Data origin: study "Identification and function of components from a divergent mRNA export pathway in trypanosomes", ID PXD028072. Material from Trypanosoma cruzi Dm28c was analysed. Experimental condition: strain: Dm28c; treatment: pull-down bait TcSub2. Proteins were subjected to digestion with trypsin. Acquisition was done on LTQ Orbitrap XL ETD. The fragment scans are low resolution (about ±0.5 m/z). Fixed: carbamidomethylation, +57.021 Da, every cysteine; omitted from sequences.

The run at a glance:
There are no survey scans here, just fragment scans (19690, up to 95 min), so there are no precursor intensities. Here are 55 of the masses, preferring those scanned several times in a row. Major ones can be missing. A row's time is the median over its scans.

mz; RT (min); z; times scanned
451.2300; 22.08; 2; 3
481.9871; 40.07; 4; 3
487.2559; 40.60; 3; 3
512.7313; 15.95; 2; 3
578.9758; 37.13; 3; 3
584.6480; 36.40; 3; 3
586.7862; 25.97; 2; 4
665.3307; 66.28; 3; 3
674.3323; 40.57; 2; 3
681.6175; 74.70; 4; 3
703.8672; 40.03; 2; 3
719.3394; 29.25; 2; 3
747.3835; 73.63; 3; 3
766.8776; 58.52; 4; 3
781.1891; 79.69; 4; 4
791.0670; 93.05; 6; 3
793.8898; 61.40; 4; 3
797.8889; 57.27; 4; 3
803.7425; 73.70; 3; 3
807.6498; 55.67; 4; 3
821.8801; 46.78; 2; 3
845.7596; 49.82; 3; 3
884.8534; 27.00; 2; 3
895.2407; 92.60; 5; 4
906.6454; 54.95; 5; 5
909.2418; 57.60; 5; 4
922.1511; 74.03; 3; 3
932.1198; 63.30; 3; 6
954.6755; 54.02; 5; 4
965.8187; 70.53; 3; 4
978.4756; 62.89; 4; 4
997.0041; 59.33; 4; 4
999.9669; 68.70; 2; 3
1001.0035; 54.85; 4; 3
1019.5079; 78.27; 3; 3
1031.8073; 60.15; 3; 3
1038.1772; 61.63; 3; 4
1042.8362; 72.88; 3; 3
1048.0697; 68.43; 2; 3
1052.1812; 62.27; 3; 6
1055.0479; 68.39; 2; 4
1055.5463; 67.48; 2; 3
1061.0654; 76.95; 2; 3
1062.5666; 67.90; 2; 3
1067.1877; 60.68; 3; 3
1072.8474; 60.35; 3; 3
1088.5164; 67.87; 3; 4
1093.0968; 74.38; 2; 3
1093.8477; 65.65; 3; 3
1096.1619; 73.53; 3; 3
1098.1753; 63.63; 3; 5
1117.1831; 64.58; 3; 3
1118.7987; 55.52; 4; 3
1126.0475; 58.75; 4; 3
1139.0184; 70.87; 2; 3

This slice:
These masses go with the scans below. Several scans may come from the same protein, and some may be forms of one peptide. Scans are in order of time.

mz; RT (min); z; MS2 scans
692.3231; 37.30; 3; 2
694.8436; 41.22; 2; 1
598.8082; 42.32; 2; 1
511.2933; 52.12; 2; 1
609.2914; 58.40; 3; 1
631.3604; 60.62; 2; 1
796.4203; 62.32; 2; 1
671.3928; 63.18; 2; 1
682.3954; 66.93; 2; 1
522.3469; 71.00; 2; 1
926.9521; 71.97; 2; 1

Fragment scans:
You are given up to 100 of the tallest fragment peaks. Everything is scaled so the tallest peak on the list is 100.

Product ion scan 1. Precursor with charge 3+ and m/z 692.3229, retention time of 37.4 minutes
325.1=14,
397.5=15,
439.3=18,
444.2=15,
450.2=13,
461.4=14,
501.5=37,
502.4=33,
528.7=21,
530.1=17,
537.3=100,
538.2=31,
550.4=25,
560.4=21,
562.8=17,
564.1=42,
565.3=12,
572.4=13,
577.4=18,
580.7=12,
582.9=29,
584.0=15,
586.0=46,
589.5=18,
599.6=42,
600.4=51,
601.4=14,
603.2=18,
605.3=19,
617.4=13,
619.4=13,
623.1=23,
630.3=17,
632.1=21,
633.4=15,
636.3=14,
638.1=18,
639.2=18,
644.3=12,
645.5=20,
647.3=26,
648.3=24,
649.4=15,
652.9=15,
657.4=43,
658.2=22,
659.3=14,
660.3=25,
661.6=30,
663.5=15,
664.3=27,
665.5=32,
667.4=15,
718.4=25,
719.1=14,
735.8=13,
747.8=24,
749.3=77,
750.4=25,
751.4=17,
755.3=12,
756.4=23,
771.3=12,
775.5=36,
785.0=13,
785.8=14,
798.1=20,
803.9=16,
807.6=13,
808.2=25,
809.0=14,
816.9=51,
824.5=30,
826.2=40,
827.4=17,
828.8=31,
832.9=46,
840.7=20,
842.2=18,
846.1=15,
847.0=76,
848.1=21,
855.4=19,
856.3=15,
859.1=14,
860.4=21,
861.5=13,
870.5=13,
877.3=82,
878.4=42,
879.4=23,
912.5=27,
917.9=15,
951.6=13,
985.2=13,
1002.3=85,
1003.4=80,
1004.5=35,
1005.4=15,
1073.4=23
Interpretation: unassigned

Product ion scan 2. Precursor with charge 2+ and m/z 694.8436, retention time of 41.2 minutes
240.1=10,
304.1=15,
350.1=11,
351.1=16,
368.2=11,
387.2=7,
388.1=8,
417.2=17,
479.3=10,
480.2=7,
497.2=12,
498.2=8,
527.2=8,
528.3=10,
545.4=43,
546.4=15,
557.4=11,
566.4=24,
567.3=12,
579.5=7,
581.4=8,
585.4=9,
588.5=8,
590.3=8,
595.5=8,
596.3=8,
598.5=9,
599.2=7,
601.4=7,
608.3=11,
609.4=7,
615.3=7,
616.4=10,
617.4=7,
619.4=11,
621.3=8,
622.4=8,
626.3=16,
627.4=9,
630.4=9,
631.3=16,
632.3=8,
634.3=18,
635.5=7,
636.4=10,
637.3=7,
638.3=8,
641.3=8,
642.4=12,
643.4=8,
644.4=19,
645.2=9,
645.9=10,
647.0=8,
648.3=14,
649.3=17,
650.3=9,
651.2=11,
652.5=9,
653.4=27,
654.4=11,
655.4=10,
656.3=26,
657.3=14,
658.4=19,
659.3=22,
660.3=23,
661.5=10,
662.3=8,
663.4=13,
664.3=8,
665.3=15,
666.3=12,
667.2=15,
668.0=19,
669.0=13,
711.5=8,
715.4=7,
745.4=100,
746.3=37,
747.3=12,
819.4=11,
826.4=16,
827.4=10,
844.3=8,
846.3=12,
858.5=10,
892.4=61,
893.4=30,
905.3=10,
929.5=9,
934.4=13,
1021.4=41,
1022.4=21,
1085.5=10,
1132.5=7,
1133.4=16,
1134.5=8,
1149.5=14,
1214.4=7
Interpretation: [Gln->pyro-Glu]-QKQEFAEQLER, probability 99%
Protein: Kinesin-like protein (TCDM_08966, V5D733)
Ion assignments: b2 240.1, y2 304.1, b3-H2O 350.1, b3-NH3 351.1, b3 368.2, y3 417.2, b4-H2O 479.3, b4 497.2, y4-H2O 527.2, y4-NH3 528.3, y4 545.4, y4+i 546.4, b5-H2O 626.3, b5 644.4, b5+i 645.2, y5-H2O 656.3, b6 715.4, y6 745.4, y6+i 746.3, b7-H2O 826.4, b7-H2O+i 827.4, b7 844.3, y7 892.4, y7+i 893.4, y8 1021.4, y8+i 1022.4, b9 1085.5, y9-NH3 1132.5, y9 1149.5, b10 1214.4

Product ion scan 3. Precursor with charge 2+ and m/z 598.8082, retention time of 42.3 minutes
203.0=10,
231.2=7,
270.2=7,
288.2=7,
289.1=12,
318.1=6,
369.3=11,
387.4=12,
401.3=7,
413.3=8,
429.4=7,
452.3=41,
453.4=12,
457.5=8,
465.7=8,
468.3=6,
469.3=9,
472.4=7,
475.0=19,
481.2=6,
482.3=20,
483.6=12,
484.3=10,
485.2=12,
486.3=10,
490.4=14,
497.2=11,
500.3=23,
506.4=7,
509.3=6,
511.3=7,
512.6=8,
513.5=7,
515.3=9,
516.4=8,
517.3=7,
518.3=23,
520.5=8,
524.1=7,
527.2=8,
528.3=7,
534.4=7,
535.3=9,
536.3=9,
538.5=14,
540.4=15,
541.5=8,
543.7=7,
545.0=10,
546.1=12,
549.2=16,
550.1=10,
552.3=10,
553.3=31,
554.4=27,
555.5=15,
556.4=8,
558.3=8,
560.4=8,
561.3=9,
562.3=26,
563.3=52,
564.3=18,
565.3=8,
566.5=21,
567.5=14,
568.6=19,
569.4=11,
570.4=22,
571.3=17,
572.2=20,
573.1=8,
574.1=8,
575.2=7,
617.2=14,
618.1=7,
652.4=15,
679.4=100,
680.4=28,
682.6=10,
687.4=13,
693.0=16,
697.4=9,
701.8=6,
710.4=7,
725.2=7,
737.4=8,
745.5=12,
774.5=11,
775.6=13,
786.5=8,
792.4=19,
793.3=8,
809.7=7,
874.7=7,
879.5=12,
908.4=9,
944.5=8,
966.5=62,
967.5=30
Interpretation: VMSSLVQYGGR, probability 99%
Protein: Pumilio (TCDM_00629, V5DSY9)
Ion assignments: b2 231.2, y3 289.1, b3 318.1, y4 452.3, y4+i 453.4, b5-H2O 500.3, b5 518.3, y6 679.4, y6+i 680.4, y7 792.4, y7+i 793.3, y8 879.5, b8 908.4, y9 966.5, y9+i 967.5

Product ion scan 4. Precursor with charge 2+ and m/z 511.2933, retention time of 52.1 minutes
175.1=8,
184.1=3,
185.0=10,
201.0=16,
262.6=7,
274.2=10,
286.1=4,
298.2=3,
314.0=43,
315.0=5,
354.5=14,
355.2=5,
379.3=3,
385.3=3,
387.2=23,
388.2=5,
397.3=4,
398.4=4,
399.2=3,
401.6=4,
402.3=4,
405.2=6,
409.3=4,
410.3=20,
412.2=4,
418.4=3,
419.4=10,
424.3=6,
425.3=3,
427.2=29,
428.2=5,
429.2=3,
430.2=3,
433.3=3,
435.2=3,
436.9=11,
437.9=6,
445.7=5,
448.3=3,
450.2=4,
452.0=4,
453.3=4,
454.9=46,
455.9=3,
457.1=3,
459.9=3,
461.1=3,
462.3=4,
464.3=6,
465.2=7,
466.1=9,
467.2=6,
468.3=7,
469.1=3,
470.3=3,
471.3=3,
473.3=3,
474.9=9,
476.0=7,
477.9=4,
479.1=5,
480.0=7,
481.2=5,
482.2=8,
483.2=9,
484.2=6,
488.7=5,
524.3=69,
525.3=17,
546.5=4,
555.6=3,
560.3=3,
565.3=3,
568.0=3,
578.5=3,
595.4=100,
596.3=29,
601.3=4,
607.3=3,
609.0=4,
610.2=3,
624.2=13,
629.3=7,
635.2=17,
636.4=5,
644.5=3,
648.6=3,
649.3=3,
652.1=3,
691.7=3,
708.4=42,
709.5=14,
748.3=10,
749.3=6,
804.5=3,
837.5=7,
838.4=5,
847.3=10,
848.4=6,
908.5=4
Interpretation: [Acetyl]-AAELAHIVR, probability 99%
Protein: U6 snRNA-associated Sm-like protein LSm7p (C4B63_43g1065c, A0A2V2V4W8)
Ion assignments: y1 175.1, b2 185.0, y2 274.2, a3 286.1, b3 314.0, y3 387.2, y3+i 388.2, y7-H2O(2+) 410.3, y7(2+) 419.4, b4 427.2, b4+i 428.2, y8(2+) 454.9, y4 524.3, y4+i 525.3, y5 595.4, y5+i 596.3, b6 635.2, y6 708.4, y6+i 709.5, b7 748.3, b7+i 749.3, y7 837.5, y7+i 838.4, b8 847.3, b8+i 848.4, y8 908.5

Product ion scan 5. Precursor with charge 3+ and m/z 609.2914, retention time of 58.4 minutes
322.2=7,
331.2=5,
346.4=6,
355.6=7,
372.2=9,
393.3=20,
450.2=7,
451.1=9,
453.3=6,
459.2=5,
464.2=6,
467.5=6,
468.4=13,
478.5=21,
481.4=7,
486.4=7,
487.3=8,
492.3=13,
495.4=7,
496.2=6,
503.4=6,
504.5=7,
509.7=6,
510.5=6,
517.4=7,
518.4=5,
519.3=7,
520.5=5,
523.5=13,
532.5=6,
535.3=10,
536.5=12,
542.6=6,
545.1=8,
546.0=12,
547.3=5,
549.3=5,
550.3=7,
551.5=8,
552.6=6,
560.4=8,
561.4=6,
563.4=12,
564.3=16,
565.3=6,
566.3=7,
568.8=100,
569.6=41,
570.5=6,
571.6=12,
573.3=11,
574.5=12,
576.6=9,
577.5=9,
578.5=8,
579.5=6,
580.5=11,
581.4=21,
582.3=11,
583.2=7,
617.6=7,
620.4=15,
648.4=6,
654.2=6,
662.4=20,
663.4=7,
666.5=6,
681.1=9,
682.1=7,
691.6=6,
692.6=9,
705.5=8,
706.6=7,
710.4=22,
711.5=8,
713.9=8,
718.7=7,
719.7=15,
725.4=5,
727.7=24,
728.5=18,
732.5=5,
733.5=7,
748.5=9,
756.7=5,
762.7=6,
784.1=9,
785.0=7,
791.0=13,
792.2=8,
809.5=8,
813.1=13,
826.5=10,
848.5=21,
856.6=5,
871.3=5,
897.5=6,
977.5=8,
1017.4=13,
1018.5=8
Interpretation: [Gln->pyro-Glu]-QFLMDHDFVEIHSPK, probability 99%
Protein: aspartate--tRNA ligase (TCDM_08491, V5AS93)
Ion assignments: y3 331.2, b3 372.2, y4 468.4, y13(3+) 523.5, y9(2+) 536.5, y5-H2O 563.4, y5-NH3 564.3, y5-NH3+i 565.3, y5 581.4, y11(2+) 662.4, y6 710.4, y6+i 711.5, b12(2+) 748.5, y7 809.5, b8 1017.4, b8+i 1018.5

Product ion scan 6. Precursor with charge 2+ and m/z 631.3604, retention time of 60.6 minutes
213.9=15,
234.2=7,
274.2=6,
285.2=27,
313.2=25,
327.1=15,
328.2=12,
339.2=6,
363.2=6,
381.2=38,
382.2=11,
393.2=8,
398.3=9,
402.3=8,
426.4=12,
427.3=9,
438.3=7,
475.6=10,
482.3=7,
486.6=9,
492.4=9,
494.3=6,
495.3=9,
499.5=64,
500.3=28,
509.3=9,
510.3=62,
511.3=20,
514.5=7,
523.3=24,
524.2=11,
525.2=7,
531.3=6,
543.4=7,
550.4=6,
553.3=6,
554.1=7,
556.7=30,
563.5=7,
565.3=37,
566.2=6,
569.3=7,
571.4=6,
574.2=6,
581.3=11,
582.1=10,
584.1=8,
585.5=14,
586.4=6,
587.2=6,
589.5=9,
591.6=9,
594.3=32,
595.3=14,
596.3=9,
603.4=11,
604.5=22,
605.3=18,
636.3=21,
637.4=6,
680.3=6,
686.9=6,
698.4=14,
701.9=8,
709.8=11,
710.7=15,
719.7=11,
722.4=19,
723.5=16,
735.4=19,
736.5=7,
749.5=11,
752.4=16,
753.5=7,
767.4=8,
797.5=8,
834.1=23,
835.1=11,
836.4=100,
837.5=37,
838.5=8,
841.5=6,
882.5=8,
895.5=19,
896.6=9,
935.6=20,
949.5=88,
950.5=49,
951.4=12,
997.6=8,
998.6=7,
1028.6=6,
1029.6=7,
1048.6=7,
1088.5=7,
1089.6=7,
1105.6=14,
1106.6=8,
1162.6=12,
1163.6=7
Interpretation: VGGVLNVLEFSK, probability 99%
Protein: 2-methoxy-6-polyprenyl-1,4-benzoquinol methylase, mitochondrial (TCDM_02223, V5BWN5)
Ion assignments: y2 234.2, a4 285.2, b4 313.2, y3-H2O 363.2, y3 381.2, y3+i 382.2, a5 398.3, b5 426.4, y4 510.3, y4+i 511.3, b6-NH3 523.3, y10(2+) 553.3, y6 722.4, b8-NH3 735.4, b8-NH3+i 736.5, b8 752.4, b8+i 753.5, y7 836.4, y7+i 837.5, y8 949.5, y8+i 950.5, b10 1028.6, y9 1048.6, y10-NH3 1088.5, y10 1105.6, y10+i 1106.6, y11 1162.6, y11+i 1163.6

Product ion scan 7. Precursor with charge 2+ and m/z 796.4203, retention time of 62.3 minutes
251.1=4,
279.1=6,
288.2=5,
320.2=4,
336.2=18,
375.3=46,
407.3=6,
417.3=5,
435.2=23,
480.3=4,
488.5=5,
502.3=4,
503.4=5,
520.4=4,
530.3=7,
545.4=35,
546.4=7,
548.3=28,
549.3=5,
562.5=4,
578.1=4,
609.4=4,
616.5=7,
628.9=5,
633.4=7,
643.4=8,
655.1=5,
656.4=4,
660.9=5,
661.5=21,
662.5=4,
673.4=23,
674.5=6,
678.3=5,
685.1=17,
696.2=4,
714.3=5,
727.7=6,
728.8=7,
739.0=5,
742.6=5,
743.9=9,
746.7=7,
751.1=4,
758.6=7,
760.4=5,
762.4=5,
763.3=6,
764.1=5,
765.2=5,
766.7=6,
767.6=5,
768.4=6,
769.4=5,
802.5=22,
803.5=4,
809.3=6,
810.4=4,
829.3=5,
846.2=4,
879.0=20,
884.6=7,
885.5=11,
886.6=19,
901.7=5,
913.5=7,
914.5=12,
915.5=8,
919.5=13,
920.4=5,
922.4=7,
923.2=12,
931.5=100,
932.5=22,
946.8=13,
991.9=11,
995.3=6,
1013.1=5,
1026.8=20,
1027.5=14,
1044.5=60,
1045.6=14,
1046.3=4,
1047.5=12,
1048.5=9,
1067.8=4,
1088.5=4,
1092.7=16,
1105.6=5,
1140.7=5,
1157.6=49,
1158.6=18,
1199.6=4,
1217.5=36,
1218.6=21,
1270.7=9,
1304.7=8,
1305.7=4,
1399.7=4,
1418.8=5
Interpretation: DYGVLIEEQGISLR, probability 99%
Protein: thioredoxin-dependent peroxiredoxin (TCDM_10705, V5ALW5)
Ion assignments: a2 251.1, b2 279.1, y2 288.2, b3 336.2, y3 375.3, a4 407.3, b4 435.2, y4 488.5, a5 520.4, b5-H2O 530.3, y5 545.4, y5+i 546.4, b5 548.3, b5+i 549.3, y11(2+) 628.9, a6 633.4, b6-H2O 643.4, y6-NH3 656.4, b6 661.5, b6+i 662.5, y6 673.4, y6+i 674.5, a7 762.4, y7 802.5, y7+i 803.5, y8-H2O 913.5, y8-NH3 914.5, y8-NH3+i 915.5, b8 919.5, b8+i 920.4, y8 931.5, y8+i 932.5, y9 1044.5, y9+i 1045.6, b9 1047.5, b9+i 1048.5, y10-NH3 1140.7, y10 1157.6, y10+i 1158.6, b11-H2O 1199.6, b11 1217.5, b11+i 1218.6, b12 1304.7, b12+i 1305.7, b13-H2O 1399.7

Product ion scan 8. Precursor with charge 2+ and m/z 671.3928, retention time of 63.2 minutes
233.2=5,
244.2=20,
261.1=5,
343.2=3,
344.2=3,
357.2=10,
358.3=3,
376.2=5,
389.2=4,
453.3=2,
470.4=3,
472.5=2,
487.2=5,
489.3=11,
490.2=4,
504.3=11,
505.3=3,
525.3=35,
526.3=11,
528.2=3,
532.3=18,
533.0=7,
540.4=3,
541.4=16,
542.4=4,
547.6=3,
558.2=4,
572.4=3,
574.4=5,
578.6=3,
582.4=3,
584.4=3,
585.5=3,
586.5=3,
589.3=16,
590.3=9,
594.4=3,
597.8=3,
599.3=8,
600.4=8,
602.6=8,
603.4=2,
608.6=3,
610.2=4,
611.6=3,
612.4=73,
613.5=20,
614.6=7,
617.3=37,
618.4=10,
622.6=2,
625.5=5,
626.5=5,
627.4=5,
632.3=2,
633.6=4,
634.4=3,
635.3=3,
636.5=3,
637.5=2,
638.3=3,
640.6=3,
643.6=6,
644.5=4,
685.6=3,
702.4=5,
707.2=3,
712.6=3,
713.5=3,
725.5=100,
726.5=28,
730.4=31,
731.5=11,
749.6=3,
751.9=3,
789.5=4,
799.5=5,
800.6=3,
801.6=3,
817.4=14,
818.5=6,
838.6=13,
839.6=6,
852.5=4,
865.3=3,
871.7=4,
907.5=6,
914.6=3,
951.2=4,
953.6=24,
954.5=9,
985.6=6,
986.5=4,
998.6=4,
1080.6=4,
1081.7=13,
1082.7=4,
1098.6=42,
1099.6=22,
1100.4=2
Interpretation: FLQDILSPALPK, probability 99%
Protein: Pumilio (TCDM_00629, V5DSY9)
Ion assignments: a2 233.2, y2 244.2, b2 261.1, y3 357.2, y3+i 358.3, b3 389.2, b4-NH3 487.2, b4 504.3, b4+i 505.3, y5 525.3, y5+i 526.3, y10-H2O(2+) 532.3, y10(2+) 541.4, a5 589.3, y6-H2O 594.4, b5-H2O 599.3, y6 612.4, y6+i 613.5, b5 617.3, b5+i 618.4, y7 725.5, y7+i 726.5, b6 730.4, b6+i 731.5, b7-H2O 799.5, b7-H2O+i 800.6, b7 817.4, b7+i 818.5, y8 838.6, y8+i 839.6, y9 953.6, y9+i 954.5, b9 985.6, b9+i 986.5, b10-H2O 1080.6, y10 1081.7, y10+i 1082.7, b10 1098.6, b10+i 1099.6

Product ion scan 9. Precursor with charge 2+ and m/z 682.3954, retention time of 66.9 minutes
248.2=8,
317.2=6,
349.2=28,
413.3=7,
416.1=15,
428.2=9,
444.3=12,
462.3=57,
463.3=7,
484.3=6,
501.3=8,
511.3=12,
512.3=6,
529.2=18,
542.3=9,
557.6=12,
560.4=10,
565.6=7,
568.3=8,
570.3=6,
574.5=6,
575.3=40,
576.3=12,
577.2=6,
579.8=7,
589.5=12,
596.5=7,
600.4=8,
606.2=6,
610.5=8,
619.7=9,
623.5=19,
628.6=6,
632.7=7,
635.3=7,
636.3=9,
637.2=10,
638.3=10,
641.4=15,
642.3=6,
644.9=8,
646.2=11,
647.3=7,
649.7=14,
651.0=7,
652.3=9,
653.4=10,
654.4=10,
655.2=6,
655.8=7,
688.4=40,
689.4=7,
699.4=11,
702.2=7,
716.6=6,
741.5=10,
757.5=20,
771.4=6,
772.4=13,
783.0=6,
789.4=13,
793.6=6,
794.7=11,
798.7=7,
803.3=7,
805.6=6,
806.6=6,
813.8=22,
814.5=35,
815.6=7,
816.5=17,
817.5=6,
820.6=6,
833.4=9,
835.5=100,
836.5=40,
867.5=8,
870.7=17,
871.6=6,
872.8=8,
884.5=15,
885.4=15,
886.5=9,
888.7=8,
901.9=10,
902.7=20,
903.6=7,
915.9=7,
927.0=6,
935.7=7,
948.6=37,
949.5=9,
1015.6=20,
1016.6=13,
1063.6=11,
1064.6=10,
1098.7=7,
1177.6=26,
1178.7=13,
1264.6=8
Interpretation: VSNDLFLILTTK, probability 99%
Protein: Kinesin-like protein (TCDM_08966, V5D733)
Ion assignments: y2 248.2, y3 349.2, b4 416.1, y4 462.3, y4+i 463.3, a5 501.3, b5-H2O 511.3, b5 529.2, y5 575.3, y5+i 576.3, y10(2+) 589.5, y6 688.4, y6+i 689.4, b7-H2O 771.4, b7-NH3 772.4, b7 789.4, y7 835.5, y7+i 836.5, b8-H2O 884.5, y8 948.6, y8+i 949.5, b9 1015.6, b9+i 1016.6, y9 1063.6, y9+i 1064.6, b10-H2O 1098.7, y10 1177.6, y10+i 1178.7, y11 1264.6

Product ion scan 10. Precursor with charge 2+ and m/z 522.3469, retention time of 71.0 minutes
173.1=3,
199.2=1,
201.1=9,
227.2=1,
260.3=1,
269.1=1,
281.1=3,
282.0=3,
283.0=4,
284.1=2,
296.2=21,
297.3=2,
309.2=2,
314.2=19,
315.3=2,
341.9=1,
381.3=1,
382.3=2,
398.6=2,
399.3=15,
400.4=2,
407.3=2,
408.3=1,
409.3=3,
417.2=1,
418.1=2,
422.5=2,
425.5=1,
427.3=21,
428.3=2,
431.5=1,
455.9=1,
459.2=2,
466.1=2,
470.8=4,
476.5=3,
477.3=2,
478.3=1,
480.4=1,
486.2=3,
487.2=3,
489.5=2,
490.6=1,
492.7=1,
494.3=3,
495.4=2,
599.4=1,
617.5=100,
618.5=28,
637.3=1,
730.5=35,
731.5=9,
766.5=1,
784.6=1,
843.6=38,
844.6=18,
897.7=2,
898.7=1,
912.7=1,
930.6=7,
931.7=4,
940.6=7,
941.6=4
Interpretation: LSLLPLFIK, probability 99%
Protein: Dihydrolipoamide acetyltransferase component of pyruvate dehydrogenase complex (TCDM_07278, V5BJF4)
Ion assignments: a2 173.1, b2 201.1, b3-H2O 296.2, y5(2+) 309.2, b3 314.2, a4 399.3, b4-H2O 409.3, y7(2+) 422.5, b4 427.3, b4+i 428.3, y5 617.5, y5+i 618.5, y6 730.5, y6+i 731.5, y7 843.6, y7+i 844.6, y8 930.6, y8+i 931.7

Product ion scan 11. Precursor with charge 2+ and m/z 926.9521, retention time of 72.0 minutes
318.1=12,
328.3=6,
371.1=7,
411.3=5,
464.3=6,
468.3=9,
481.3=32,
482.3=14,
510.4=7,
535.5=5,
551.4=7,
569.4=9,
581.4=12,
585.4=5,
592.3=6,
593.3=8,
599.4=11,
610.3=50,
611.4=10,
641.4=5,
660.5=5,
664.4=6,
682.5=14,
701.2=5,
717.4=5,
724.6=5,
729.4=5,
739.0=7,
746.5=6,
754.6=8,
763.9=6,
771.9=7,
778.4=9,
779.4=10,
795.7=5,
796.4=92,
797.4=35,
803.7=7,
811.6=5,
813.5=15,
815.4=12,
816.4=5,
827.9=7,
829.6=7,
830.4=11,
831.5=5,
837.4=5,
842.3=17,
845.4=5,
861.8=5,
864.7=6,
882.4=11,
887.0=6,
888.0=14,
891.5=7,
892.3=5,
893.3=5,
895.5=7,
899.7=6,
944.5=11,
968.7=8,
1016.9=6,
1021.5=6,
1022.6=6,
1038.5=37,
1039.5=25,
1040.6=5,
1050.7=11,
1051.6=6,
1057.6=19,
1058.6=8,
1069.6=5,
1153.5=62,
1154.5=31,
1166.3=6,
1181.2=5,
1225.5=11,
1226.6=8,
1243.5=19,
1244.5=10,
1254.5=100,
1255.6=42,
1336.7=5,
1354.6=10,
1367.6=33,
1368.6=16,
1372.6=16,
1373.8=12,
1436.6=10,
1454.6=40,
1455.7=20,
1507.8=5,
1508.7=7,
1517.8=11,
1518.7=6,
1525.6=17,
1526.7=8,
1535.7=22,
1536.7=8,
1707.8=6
Interpretation: IDVASLTDELWEYGNK, probability 99%
Protein: RESC1/2 CYTH-like domain-containing protein (TCDM_07183, V5BAI0)
Ion assignments: y3 318.1, b3 328.3, a4 371.1, b5-H2O 468.3, y4 481.3, y4+i 482.3, b6-H2O 581.4, y5-H2O 592.3, b6 599.4, y5 610.3, y5+i 611.4, b7-H2O 682.5, y6 796.4, y6+i 797.4, b8 815.4, b8+i 816.4, b9 944.5, y8-NH3 1021.5, y8 1038.5, b10 1057.6, b10+i 1058.6, y9 1153.5, y9+i 1154.5, b11-H2O 1225.5, b11-H2O+i 1226.6, b11 1243.5, b11+i 1244.5, y10 1254.5, y10+i 1255.6, b12-H2O 1354.6, y11 1367.6, y11+i 1368.6, b12 1372.6, y12-H2O 1436.6, y12 1454.6, y12+i 1455.7, y13-NH3 1508.7, b13-H2O 1517.8, b13-H2O+i 1518.7, y13 1525.6, y13+i 1526.7, b13 1535.7, b13+i 1536.7

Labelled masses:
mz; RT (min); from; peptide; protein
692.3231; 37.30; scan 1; not assigned; -
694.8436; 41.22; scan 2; [Gln->pyro-Glu]-QKQEFAEQLER; Kinesin-like protein (V5D733)
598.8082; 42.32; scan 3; VMSSLVQYGGR; Pumilio (V5DSY9)
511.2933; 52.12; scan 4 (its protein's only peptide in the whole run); [Acetyl]-AAELAHIVR; U6 snRNA-associated Sm-like protein LSm7p (A0A2V2V4W8) (rests on one peptide)
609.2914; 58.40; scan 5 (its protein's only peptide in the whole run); [Gln->pyro-Glu]-QFLMDHDFVEIHSPK; aspartate--tRNA ligase (V5AS93) (rests on one peptide)
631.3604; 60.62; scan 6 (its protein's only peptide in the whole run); VGGVLNVLEFSK; 2-methoxy-6-polyprenyl-1,4-benzoquinol methylase, mitochondrial (V5BWN5) (rests on one peptide)
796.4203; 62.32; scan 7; DYGVLIEEQGISLR; thioredoxin-dependent peroxiredoxin (V5ALW5)
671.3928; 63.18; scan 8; FLQDILSPALPK; Pumilio (V5DSY9)
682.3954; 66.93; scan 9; VSNDLFLILTTK; Kinesin-like protein (V5D733)
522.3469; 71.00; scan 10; LSLLPLFIK; Dihydrolipoamide acetyltransferase component of pyruvate dehydrogenase complex (V5BJF4)
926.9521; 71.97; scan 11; IDVASLTDELWEYGNK; RESC1/2 CYTH-like domain-containing protein (V5BAI0)

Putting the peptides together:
- Scans 2 and 9: 2 peptides of Kinesin-like protein (TCDM_08966, V5D733). These scans cover residues 212-223 and 515-525 of its 750 residues.
- Scans 3 and 8: 2 peptides of Pumilio (TCDM_00629, V5DSY9). These scans cover residues 194-204 and 331-342 of its 694 residues.